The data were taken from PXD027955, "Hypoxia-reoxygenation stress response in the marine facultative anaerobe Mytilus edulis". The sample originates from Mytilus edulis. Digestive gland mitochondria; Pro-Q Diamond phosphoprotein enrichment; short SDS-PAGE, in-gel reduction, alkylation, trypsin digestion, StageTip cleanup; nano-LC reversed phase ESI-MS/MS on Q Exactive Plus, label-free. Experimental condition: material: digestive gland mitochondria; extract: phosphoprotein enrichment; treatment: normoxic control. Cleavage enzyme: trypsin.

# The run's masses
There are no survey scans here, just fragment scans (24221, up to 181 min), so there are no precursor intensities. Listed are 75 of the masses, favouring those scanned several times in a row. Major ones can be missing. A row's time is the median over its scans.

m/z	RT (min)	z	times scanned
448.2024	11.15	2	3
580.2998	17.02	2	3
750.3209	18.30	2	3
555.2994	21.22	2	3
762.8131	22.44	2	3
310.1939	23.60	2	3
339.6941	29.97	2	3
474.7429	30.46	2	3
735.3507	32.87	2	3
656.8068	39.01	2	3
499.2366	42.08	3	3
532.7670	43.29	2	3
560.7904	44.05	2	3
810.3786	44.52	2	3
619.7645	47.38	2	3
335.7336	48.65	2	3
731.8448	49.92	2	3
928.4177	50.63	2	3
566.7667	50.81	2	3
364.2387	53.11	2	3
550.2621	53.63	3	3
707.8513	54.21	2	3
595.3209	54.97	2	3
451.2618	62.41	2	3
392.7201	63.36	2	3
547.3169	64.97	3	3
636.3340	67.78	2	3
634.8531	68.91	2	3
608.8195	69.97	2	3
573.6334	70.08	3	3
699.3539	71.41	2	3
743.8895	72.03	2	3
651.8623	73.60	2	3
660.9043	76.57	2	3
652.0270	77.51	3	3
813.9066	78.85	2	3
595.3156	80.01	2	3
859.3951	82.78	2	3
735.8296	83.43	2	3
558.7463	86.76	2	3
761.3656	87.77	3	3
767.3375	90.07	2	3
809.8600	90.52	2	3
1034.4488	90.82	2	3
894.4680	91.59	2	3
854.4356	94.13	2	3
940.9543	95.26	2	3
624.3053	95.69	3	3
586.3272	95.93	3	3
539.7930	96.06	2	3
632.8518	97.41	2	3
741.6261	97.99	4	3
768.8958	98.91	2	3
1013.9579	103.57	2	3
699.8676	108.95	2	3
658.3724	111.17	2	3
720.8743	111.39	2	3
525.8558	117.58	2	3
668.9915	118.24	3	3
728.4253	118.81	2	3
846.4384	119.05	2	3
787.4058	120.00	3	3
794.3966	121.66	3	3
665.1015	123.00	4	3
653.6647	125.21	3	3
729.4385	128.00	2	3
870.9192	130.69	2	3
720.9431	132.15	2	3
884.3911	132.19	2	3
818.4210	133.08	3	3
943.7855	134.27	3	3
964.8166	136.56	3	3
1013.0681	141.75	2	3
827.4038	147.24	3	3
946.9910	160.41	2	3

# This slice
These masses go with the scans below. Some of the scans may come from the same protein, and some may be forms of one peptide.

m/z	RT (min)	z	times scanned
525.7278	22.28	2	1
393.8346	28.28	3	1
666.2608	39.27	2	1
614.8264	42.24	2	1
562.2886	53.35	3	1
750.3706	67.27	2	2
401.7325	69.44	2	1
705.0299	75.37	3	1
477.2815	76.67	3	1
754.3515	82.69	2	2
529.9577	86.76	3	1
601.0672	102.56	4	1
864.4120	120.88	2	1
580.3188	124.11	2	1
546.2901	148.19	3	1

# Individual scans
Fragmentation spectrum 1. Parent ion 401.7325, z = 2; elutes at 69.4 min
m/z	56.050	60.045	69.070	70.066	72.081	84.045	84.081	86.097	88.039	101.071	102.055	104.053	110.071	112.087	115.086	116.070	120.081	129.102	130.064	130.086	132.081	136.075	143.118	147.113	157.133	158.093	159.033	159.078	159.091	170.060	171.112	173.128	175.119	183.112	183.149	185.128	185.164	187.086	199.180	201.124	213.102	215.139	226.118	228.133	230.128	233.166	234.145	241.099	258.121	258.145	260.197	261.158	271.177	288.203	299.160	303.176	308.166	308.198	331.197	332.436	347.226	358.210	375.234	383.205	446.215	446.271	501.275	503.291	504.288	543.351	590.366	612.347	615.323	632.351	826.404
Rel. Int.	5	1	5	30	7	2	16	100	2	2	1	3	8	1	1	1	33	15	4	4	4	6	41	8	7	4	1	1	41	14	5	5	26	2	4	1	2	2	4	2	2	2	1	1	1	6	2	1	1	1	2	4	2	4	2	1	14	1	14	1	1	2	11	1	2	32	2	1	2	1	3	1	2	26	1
Rank 1: GLWASIR
Probability: 95%
Source protein: CANX (MEDL_52461, A0A8S3U3S3)
Identified fragments: y1 = 175.119 | y2 = 288.203 | y3 = 375.234 | y4 = 446.271 | y5 = 632.351 | b2 = 171.112 | y1-NH3 = 158.093 | y2-NH3 = 271.177 | y3-NH3 = 358.210 | y5-NH3 = 615.323 | y5-NH3++ = 308.166 | a2 = 143.118 | int. SI-CO = 173.128 | int. SI-H2O = 183.112 | int. SI = 201.124 | int. WA-CO = 230.128 | int. WA = 258.121 | S immonium = 60.045 | L/I immonium = 86.097 | R-NH3 immonium = 112.087 | W immonium = 159.091

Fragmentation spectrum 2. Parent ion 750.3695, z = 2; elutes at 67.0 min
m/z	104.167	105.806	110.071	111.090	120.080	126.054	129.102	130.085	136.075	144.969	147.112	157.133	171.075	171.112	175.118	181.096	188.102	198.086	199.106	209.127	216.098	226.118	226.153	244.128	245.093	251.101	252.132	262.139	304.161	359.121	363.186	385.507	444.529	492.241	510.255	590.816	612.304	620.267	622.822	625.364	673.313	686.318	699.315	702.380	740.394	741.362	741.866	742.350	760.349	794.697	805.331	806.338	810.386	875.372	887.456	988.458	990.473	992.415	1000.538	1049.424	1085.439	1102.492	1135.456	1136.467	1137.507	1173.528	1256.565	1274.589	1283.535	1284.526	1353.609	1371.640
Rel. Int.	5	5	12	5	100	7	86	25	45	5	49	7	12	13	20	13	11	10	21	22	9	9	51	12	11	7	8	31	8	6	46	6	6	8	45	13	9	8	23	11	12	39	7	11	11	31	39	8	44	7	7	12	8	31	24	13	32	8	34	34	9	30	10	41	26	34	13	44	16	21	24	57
Rank 1: KPTANLDSYFTDK
Probability: 99%
Source protein: CANX (MEDL_52461, A0A8S3U3S3)
Identified fragments: y1 = 147.112 | y2 = 262.139 | y3 = 363.186 | y4 = 510.255 | y5 = 673.313 | y6 = 760.349 | y7 = 875.372 | y8 = 988.458 | y9 = 1102.492 | y10 = 1173.528 | y11 = 1274.589 | y12 = 1371.640 | y12++ = 686.318 | b2 = 226.153 | b6 = 625.364 | b7 = 740.394 | b9 = 990.473 | b12 = 1353.609 | y1-H2O = 129.102 | y1-NH3 = 130.085 | y2-H2O = 244.128 | y4-H2O = 492.241 | y6-H2O = 742.350 | y11-H2O = 1256.565 | b2-NH3 = 209.127 | b8-NH3 = 810.386 | precursor-H2O++ = 741.362 | precursor-NH3++ = 741.866 | int. PT-CO = 171.112 | int. PT-H2O = 181.096 | int. PT = 199.106 | int. SY = 251.101 | F immonium = 120.080 | Y immonium = 136.075

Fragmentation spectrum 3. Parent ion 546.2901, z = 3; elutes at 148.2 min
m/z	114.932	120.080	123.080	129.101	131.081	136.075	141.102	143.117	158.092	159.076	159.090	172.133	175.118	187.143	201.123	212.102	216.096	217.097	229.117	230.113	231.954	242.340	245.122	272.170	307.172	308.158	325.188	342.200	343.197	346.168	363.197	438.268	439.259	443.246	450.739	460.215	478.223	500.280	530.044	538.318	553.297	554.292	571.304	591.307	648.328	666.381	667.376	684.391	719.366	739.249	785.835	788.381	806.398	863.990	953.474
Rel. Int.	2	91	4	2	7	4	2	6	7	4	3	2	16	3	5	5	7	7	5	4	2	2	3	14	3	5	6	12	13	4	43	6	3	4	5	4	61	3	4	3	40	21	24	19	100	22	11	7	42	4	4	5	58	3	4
Rank 1: QTILDIFSAGIDTSR
Probability: 99%
Source protein: Steroid 21-hydroxylase (MEDL_43517, A0A8S3THV2)
Identified fragments: y1 = 175.118 | y3 = 363.197 | y4 = 478.223 | y5 = 591.307 | y6 = 648.328 | y7 = 719.366 | y8 = 806.398 | y9 = 953.474 | b2 = 230.113 | b3 = 343.197 | b5 = 571.304 | b6 = 684.391 | y1-NH3 = 158.092 | y2-NH3 = 245.122 | y3-NH3 = 346.168 | y4-H2O = 460.215 | y8-H2O = 788.381 | b2-H2O = 212.102 | b3-H2O = 325.188 | b4-H2O = 438.268 | b4-NH3 = 439.259 | b5-H2O = 553.297 | b6-H2O = 666.381 | int. SA-CO = 131.081 | int. SA = 159.076 | int. LD-CO = 201.123 | int. SAG = 216.096 | int. LD = 229.117 | int. ILD = 342.200 | int. TILD = 443.246 | F immonium = 120.080

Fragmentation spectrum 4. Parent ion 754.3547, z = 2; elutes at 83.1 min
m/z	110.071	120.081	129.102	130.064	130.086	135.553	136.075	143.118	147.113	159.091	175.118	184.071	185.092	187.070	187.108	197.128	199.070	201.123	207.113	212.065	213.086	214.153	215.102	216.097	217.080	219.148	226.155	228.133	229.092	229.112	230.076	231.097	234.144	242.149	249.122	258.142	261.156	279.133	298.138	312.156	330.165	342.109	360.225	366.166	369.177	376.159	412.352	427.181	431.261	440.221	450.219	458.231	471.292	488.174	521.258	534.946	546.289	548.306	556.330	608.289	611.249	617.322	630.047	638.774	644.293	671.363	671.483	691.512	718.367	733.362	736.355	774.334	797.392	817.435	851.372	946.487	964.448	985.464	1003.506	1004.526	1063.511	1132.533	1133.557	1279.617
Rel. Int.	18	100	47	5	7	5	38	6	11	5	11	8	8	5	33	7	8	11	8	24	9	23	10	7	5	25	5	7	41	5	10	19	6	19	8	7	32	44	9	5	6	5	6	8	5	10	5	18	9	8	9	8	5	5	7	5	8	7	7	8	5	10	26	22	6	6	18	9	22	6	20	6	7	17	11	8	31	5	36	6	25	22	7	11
Rank 1: unknown

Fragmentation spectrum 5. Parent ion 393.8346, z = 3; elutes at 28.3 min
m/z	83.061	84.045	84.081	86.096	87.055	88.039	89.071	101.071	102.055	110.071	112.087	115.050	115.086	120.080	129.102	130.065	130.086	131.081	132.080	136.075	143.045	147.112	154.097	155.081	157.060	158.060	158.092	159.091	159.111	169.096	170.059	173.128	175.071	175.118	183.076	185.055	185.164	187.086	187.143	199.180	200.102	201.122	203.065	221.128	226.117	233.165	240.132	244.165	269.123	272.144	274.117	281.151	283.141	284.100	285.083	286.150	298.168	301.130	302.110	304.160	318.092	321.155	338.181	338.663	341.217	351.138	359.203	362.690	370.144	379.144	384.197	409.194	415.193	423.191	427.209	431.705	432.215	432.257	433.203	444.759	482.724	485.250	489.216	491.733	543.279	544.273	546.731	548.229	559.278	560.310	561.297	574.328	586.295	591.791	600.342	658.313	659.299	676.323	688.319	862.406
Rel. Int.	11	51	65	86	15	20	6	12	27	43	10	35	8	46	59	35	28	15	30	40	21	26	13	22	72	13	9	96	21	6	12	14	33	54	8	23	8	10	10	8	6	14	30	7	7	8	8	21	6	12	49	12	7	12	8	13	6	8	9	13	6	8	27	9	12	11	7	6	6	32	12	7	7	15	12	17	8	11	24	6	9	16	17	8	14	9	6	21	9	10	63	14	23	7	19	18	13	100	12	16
Rank 1: SDDWDEREK
Probability: 99%
Source protein: CANX (MEDL_52461, A0A8S3U3S3)
Identified fragments: y1 = 147.112 | y3 = 432.257 | y4 = 561.297 | y4++ = 281.151 | y5 = 676.323 | y5++ = 338.663 | y6 = 862.406 | y6++ = 431.705 | y7++ = 489.216 | y8++ = 546.731 | b2 = 203.065 | b3 = 318.092 | y1-H2O = 129.102 | y1-NH3 = 130.086 | y4-NH3 = 544.273 | y4-H2O++ = 272.144 | y5-H2O = 658.313 | y5-NH3 = 659.299 | y6-NH3++ = 423.191 | b2-H2O = 185.055 | a2 = 175.071 | int. ERE = 415.193 | E-H2O immonium = 84.045 | K-NH3 immonium = 84.081 | D immonium = 88.039 | E immonium = 102.055 | R-NH3 immonium = 112.087 | W immonium = 159.091

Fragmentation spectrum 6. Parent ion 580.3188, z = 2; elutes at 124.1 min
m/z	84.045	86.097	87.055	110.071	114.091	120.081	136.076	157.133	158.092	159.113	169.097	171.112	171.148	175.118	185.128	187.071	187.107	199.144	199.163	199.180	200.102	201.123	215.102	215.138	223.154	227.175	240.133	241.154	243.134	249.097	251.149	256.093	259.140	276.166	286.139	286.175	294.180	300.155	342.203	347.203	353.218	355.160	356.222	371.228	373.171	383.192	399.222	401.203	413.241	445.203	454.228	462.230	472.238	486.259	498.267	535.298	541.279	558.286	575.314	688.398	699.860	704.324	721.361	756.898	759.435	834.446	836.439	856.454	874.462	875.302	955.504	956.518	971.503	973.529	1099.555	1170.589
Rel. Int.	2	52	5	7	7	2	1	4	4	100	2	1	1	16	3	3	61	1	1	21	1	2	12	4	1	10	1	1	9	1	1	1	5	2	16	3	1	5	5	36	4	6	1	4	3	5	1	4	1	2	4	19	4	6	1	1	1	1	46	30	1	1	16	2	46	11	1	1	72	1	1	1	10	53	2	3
Rank 1: SVVDAILDATR
Probability: 99%
Source protein: CANX (MEDL_52461, A0A8S3U3S3)
Identified fragments: y1 = 175.118 | y2 = 276.166 | y3 = 347.203 | y4 = 462.230 | y5 = 575.314 | y6 = 688.398 | y7 = 759.435 | y8 = 874.462 | y9 = 973.529 | b2 = 187.107 | b3 = 286.175 | b4 = 401.203 | b5 = 472.238 | y1-NH3 = 158.092 | y2-NH3 = 259.140 | y4-NH3 = 445.203 | y5-NH3 = 558.286 | y8-H2O = 856.454 | b2-H2O = 169.097 | b4-H2O = 383.192 | b5-H2O = 454.228 | a2 = 159.113 | int. AI-CO = 157.133 | int. VV-CO = 171.148 | int. AI = 185.128 | int. DA = 187.071 | int. VV = 199.144 | int. VD = 215.102 | int. VDA = 286.139 | int. DAI = 300.155 | int. ILD = 342.203 | int. VDAI = 399.222 | int. DAIL = 413.241 | L/I immonium = 86.097
Likely also present: LILEVAQHLGENFVR (3+), giving b2 = 227.175 | y4 = 535.298 | y6 = 721.361 | y7 = 834.446 | y8 = 971.503

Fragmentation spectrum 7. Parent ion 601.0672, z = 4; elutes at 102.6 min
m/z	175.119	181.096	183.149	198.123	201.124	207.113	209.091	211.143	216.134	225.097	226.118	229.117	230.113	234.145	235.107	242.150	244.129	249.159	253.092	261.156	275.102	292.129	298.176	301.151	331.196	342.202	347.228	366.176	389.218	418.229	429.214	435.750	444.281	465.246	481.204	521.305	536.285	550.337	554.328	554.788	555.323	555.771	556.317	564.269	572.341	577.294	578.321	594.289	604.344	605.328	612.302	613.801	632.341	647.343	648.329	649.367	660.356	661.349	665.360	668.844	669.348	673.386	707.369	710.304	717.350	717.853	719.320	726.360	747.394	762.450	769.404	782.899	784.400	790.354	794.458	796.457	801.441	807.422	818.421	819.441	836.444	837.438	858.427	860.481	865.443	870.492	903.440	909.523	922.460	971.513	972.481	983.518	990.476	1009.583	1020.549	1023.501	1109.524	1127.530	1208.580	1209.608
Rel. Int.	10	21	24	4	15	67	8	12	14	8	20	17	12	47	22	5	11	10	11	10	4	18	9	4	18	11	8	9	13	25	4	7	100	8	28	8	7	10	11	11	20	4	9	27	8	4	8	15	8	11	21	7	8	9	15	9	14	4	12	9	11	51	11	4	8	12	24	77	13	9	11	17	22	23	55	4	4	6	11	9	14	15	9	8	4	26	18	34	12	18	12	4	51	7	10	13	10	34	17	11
Rank 1: DKGQTSQLIHDIDLYTQPISK as its M+1 isotope
Probability: 99%
Source protein: Protein odr-4 homolog (MEDL_40987, A0A8S3TBL0)
Identified fragments: y2 = 234.145 | y3 = 347.228 | y4 = 444.281 | y5 = 572.341 | y6 = 673.386 | y7 = 836.444 | b2 = 244.129 | b3 = 301.151 | b4 = 429.214 | b8 = 858.427 | b9 = 971.513 | b10++ = 554.788 | b11++ = 612.302 | b12++ = 668.844 | b13++ = 726.360 | b14++ = 782.899 | y5-H2O = 554.328 | y14-H2O++ = 819.441 | b2-H2O = 226.118 | b13-H2O++ = 717.350 | b13-NH3++ = 717.853 | a2 = 216.134 | int. PIS = 298.176 | int. IDL = 342.202 | int. IHD = 366.176 | int. HDID = 481.204 | b12++ iso1 = 669.348

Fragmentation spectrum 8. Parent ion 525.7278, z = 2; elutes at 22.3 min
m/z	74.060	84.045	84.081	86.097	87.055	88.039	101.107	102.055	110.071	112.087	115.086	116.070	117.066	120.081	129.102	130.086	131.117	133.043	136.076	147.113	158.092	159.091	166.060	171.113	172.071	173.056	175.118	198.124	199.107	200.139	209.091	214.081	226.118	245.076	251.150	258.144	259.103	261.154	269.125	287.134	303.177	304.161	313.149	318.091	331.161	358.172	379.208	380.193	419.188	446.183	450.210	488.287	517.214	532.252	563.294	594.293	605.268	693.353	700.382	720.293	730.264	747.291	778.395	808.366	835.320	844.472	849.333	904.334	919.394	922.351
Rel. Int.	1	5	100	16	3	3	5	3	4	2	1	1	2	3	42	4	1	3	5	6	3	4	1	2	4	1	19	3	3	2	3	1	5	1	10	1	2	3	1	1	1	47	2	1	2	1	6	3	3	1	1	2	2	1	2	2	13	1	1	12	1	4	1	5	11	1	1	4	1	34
Rank 1: KSDDWDER
Probability: 99%
Source protein: CANX (MEDL_52461, A0A8S3U3S3)
Identified fragments: y1 = 175.118 | y2 = 304.161 | y3 = 419.188 | y4 = 605.268 | y5 = 720.293 | y6 = 835.320 | y7 = 922.351 | b3 = 331.161 | b4 = 446.183 | b6 = 747.291 | y1-NH3 = 158.092 | y2-NH3 = 287.134 | y7-H2O = 904.334 | b2-H2O = 198.124 | b2-NH3 = 199.107 | b3-H2O = 313.149 | b6-NH3 = 730.264 | a1 = 101.107 | precursor-NH3++ = 517.214 | int. SDD = 318.091 | E-H2O immonium = 84.045 | K-NH3 immonium = 84.081 | D immonium = 88.039 | E immonium = 102.055 | R-NH3 immonium = 112.087 | W immonium = 159.091

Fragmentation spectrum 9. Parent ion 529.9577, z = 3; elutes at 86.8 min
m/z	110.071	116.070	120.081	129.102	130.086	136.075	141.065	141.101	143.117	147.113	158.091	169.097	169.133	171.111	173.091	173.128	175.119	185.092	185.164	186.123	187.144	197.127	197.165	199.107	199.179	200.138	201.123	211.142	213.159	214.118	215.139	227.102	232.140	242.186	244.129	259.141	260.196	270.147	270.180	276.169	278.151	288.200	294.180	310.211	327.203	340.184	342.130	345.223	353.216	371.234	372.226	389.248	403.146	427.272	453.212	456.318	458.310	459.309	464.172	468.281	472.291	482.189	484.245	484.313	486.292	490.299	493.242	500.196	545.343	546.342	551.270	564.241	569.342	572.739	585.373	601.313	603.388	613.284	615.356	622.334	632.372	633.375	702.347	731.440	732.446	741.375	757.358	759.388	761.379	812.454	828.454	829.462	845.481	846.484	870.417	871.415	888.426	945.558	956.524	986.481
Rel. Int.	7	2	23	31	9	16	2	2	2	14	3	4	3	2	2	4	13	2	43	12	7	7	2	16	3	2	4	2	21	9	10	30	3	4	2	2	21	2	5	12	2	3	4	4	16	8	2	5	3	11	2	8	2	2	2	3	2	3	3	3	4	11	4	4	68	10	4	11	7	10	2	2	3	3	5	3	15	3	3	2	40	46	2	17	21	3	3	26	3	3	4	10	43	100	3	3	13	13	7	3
Rank 1: FKITLPEGTDPELK
Probability: 99%
Source protein: Steroid 21-hydroxylase (MEDL_43517, A0A8S3THV2)
Identified fragments: y1 = 147.113 | y2 = 260.196 | y4 = 486.292 | y5 = 601.313 | y7 = 759.388 | y8 = 888.426 | y9++ = 493.242 | b2 = 276.169 | b3 = 389.248 | b4 = 490.299 | b5 = 603.388 | b7 = 829.462 | y1-H2O = 129.102 | y1-NH3 = 130.086 | y2-H2O = 242.186 | y3-H2O = 371.234 | y4-H2O = 468.281 | y7-H2O = 741.375 | y8-H2O = 870.417 | y8-NH3 = 871.415 | y9-H2O++ = 484.245 | b2-NH3 = 259.141 | b3-NH3 = 372.226 | b3-H2O++ = 186.123 | b4-H2O = 472.291 | b5-H2O = 585.373 | b7-NH3 = 812.454 | int. LPE = 340.184 | int. DPE = 342.130 | int. EGTD = 403.146 | int. KITL = 456.318 | int. PEGTD = 500.196 | F immonium = 120.081

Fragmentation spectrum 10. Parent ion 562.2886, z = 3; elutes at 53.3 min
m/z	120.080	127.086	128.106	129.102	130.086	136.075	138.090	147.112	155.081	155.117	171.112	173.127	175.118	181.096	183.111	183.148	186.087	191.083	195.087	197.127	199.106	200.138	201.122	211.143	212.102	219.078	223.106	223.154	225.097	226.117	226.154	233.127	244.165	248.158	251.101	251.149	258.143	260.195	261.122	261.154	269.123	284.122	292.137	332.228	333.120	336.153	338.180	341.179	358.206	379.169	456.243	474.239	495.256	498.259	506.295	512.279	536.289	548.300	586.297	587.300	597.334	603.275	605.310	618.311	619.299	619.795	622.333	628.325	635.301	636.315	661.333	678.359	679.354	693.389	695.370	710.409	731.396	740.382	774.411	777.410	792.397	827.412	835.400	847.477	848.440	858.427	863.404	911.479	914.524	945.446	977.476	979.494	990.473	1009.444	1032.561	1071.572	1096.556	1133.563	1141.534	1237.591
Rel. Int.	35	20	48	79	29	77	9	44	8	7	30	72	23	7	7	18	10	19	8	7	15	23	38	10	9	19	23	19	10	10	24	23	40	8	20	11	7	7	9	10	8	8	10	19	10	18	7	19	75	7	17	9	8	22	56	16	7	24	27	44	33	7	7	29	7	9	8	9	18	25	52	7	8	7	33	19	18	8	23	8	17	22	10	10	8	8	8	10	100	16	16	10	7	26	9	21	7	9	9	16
Relative to scan 2, this peptide measures about 185.12 Da heavier. Shared peaks include scan 2's b2, b7, b9 and y1. Shifted by that mass: scan 2's y3 to 548.300 (y4 here), y4 to 695.370 (y5 here), y5 to 858.427 (y6 here).
Rank 1: KPTANLDSYFTDK(+57.02)K
Probability: 75%
Source protein: CANX (MEDL_52461, A0A8S3U3S3), if the peptide is right
Identified fragments: y1 = 147.112 | y2 = 332.228 | y4 = 548.300 | y5 = 695.370 | y6 = 858.427 | y7 = 945.446 | y9++ = 587.300 | b2 = 226.154 | b5 = 512.279 | b7 = 740.382 | b8 = 827.412 | b9 = 990.473 | b11++ = 619.795 | y1-H2O = 129.102 | y1-NH3 = 130.086 | y10-H2O++ = 635.301 | b5-NH3 = 495.256 | F immonium = 120.080 | Y immonium = 136.075

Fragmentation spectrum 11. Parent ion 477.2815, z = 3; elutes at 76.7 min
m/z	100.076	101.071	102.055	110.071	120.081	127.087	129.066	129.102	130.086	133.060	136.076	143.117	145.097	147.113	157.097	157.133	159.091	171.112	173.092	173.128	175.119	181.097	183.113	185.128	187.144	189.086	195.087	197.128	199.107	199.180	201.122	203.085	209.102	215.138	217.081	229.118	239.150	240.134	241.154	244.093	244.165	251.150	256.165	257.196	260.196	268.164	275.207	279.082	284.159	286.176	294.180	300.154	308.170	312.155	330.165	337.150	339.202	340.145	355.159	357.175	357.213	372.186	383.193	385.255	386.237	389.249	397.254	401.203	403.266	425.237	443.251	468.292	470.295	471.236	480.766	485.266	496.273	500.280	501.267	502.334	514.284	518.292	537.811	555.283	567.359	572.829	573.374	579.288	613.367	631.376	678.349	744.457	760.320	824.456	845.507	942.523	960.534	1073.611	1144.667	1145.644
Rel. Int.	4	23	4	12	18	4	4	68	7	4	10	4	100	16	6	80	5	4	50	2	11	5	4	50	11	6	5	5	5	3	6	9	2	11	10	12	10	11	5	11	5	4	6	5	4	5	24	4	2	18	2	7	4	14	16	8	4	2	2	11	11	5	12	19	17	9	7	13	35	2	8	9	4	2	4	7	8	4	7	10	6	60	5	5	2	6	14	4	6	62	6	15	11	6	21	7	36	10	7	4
Rank 1: KVEIDDSIAAKIK
Probability: 90%
Source protein: SMCHD1 (MEDL_46647, A0A8S3TRU6)
Identified fragments: y1 = 147.113 | y2 = 260.196 | y8 = 845.507 | y9 = 960.534 | y9++ = 480.766 | y10 = 1073.611 | b3 = 357.213 | b4 = 470.295 | y1-H2O = 129.102 | y1-NH3 = 130.086 | y9-H2O = 942.523 | b3-H2O = 339.202 | b5-H2O++ = 284.159 | E immonium = 102.055

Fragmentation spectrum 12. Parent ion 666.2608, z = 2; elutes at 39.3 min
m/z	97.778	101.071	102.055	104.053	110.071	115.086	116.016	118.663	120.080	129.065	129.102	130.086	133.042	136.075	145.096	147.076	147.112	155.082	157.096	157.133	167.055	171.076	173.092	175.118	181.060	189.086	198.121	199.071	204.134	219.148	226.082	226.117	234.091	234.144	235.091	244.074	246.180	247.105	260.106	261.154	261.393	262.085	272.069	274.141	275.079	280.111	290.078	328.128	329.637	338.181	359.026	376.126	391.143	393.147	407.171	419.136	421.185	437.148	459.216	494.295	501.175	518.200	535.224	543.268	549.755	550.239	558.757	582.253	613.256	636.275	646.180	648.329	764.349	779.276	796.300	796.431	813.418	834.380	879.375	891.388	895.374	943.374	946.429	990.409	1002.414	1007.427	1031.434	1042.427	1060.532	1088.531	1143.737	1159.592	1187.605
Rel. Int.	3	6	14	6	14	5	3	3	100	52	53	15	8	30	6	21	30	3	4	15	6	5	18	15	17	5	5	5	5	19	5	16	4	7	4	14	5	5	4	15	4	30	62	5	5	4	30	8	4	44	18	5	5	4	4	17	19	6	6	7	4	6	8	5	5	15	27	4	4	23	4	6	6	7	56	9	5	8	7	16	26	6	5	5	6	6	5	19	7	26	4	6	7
Rank 1: EC(+57.02)FVC(+57.02)TNC(+57.02)NK
Probability: 99%
Source protein: Four and a half LIM domains protein 5,Four and a half LIM domains protein 1,Four and a half LIM domains protein 2,Four and a half LIM domains protein 3,Protein espinas (MEDL_12719, A0A8S3QQN0)
Identified fragments: y1 = 147.112 | y2 = 261.154 | y3 = 421.185 | y4 = 535.224 | y5 = 636.275 | y6 = 796.300 | y7 = 895.374 | y8 = 1042.427 | b2 = 290.078 | b3 = 437.148 | y1-H2O = 129.102 | y1-NH3 = 130.086 | b2-H2O = 272.069 | b3-H2O = 419.136 | b4-H2O = 518.200 | b6-H2O = 779.276 | a1 = 102.055 | a2 = 262.085 | int. C(+57.02)TN = 376.126 | int. C(+57.02)FV = 407.171 | F immonium = 120.080 | C(cam) immonium = 133.042

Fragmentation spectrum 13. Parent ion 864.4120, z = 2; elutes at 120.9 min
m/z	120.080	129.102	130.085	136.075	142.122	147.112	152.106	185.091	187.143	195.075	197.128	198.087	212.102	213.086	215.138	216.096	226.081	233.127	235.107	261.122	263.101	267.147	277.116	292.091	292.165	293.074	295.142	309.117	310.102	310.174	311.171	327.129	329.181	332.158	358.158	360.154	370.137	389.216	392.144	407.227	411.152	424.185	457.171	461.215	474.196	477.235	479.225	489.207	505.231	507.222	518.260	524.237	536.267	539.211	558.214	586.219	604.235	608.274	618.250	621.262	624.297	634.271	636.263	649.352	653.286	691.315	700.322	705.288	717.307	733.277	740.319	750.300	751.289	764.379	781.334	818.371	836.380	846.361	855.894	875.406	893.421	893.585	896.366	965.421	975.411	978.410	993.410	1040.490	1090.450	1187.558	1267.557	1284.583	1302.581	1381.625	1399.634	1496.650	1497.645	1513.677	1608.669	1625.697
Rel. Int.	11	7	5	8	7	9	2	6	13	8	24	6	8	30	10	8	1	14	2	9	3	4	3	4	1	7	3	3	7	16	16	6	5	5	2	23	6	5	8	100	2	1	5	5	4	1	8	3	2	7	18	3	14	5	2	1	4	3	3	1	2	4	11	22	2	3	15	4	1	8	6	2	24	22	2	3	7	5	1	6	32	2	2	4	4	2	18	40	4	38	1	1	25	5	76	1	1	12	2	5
Rank 1: ITNPDFFEDLEPYK
Probability: 99%
Source protein: CANX (MEDL_52461, A0A8S3U3S3)
Identified fragments: y1 = 147.112 | y2 = 310.174 | y3 = 407.227 | y4 = 536.267 | y5 = 649.352 | y6 = 764.379 | y7 = 893.421 | y8 = 1040.490 | y9 = 1187.558 | y10 = 1302.581 | y11 = 1399.634 | y11++ = 700.322 | y12 = 1513.677 | b2 = 215.138 | b3 = 329.181 | y1-H2O = 129.102 | y1-NH3 = 130.085 | y2-H2O = 292.165 | y3-H2O = 389.216 | y4-H2O = 518.260 | y7-H2O = 875.406 | y10-H2O = 1284.583 | y11-H2O = 1381.625 | y11-H2O++ = 691.315 | y12-NH3 = 1496.650 | b2-H2O = 197.128 | b3-H2O = 311.171 | b5-NH3 = 524.237 | b7-NH3 = 818.371 | a2 = 187.143 | precursor-NH3++ = 855.894 | int. PD-CO = 185.091 | int. TN-H2O = 198.087 | int. NP = 212.102 | int. PD = 213.086 | int. TN = 216.096 | int. PY-CO = 233.127 | int. DF-CO = 235.107 | int. PY = 261.122 | int. DF = 263.101 | int. FF-CO = 267.147 | int. FE = 277.116 | int. FF = 295.142 | int. NPD = 327.129 | int. EDL = 358.158 | int. PDF = 360.154 | int. FED = 392.144 | int. FFE = 424.185 | int. NPDF = 474.196 | int. FEDL = 505.231 | int. PDFF = 507.222 | int. DFFE = 539.211 | int. PDFFE = 636.263 | int. PDFFED = 751.289 | F immonium = 120.080 | Y immonium = 136.075 | y12-NH3 iso1 = 1497.645

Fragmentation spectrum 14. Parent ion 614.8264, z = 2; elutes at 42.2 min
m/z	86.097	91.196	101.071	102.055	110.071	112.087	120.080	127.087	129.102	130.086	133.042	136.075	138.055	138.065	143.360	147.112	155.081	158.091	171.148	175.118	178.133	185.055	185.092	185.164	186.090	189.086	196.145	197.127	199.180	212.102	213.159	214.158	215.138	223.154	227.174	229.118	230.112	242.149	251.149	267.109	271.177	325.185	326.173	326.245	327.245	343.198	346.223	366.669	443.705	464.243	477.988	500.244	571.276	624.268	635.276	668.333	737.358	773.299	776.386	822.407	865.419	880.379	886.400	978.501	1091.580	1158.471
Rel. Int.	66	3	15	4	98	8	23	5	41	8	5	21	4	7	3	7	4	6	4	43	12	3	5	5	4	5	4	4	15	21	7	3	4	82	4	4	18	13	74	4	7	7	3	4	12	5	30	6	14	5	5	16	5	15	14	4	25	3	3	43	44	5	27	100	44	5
Rank 1: HLLQIC(+57.02)STTR
Probability: 99%
Source protein: Protein odr-4 homolog (MEDL_40987, A0A8S3TBL0)
Identified fragments: y1 = 175.118 | y4 = 464.243 | y5 = 624.268 | y6 = 737.358 | y7 = 865.419 | y8 = 978.501 | y9 = 1091.580 | b2 = 251.149 | y1-NH3 = 158.091 | b3-H2O = 346.223 | a2 = 223.154 | int. ST = 189.086 | int. LL-CO = 199.180 | int. LL = 227.174 | int. LQ = 242.149 | L/I immonium = 86.097 | Q immonium = 101.071 | H immonium = 110.071 | R-NH3 immonium = 112.087 | C(cam) immonium = 133.042

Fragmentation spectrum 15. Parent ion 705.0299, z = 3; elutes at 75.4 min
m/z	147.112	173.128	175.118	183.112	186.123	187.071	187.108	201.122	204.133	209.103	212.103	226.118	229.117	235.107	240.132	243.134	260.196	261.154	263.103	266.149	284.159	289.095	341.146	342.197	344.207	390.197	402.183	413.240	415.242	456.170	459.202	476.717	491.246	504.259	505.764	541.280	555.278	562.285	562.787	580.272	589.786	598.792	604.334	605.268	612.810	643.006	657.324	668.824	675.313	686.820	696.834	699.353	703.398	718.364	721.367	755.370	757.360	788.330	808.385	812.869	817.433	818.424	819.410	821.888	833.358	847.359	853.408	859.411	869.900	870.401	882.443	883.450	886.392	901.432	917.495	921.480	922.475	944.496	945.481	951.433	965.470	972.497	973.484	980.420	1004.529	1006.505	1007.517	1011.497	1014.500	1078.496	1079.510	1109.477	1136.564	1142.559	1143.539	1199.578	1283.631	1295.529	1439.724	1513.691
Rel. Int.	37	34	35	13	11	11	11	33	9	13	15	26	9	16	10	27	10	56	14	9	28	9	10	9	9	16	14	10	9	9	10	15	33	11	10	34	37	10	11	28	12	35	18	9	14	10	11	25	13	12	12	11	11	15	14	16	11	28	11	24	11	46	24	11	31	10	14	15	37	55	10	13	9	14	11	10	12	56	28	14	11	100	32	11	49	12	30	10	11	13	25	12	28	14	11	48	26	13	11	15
Rank 1: ADFANRPSIHSVDVLTEGGK
Probability: 99%
Source protein: Steroid 21-hydroxylase (MEDL_43517, A0A8S3THV2)
Identified fragments: y1 = 147.112 | y2 = 204.133 | y3 = 261.154 | y4 = 390.197 | y5 = 491.246 | y6 = 604.334 | y7 = 703.398 | y8 = 818.424 | y9 = 917.495 | y10 = 1004.529 | y18+++ = 643.006 | b2 = 187.071 | b6 = 675.313 | b8 = 859.411 | b9 = 972.497 | b10++ = 555.278 | b11++ = 598.792 | b14++ = 755.370 | y2-H2O = 186.123 | y2-NH3 = 187.108 | y11-H2O++ = 562.285 | y11-NH3++ = 562.787 | b11-H2O++ = 589.786 | b13-H2O++ = 696.834 | a9 = 944.496 | precursor-NH3+++ = 699.353

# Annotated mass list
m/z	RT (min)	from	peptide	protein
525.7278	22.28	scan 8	KSDDWDER	CANX (A0A8S3U3S3)
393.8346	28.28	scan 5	SDDWDEREK	CANX (A0A8S3U3S3)
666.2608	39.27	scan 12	EC(+57.02)FVC(+57.02)TNC(+57.02)NK	Four and a half LIM domains protein 5,Four and a half LIM domains protein 1,Four and a half LIM domains protein 2,Four and a half LIM domains protein 3,Protein espinas (A0A8S3QQN0)
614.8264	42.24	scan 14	HLLQIC(+57.02)STTR	Protein odr-4 homolog (A0A8S3TBL0)
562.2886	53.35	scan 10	KPTANLDSYFTDK(+57.02)K (uncertain)	CANX (A0A8S3U3S3), if the peptide is right
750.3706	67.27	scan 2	KPTANLDSYFTDK	CANX (A0A8S3U3S3)
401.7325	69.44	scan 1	GLWASIR	CANX (A0A8S3U3S3)
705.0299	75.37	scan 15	ADFANRPSIHSVDVLTEGGK	Steroid 21-hydroxylase (A0A8S3THV2)
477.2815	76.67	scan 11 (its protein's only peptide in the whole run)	KVEIDDSIAAKIK	SMCHD1 (A0A8S3TRU6) (rests on one peptide)
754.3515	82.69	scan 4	no label	-
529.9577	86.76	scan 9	FKITLPEGTDPELK	Steroid 21-hydroxylase (A0A8S3THV2)
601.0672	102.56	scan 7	DKGQTSQLIHDIDLYTQPISK as its M+1 isotope	Protein odr-4 homolog (A0A8S3TBL0)
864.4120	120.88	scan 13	ITNPDFFEDLEPYK	CANX (A0A8S3U3S3)
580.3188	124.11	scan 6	SVVDAILDATR	CANX (A0A8S3U3S3)
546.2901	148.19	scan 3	QTILDIFSAGIDTSR	Steroid 21-hydroxylase (A0A8S3THV2)

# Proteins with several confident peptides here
- Scans 1, 2, 5, 6, 8 and 13: 6 peptides of CANX (MEDL_52461, A0A8S3U3S3). These scans cover residues 232-244, 294-303, 415-428, 434-444 and 476-482 of its 605 residues. Scan 10 may belong here too.
- Scans 3, 9 and 15: 3 peptides of Steroid 21-hydroxylase (MEDL_43517, A0A8S3THV2). These scans cover residues 352-371, 552-566 and 720-733 of its 756 residues.
- Scans 7 and 14: 2 peptides of Protein odr-4 homolog (MEDL_40987, A0A8S3TBL0). These scans cover residues 144-153 and 254-274 of its 454 residues.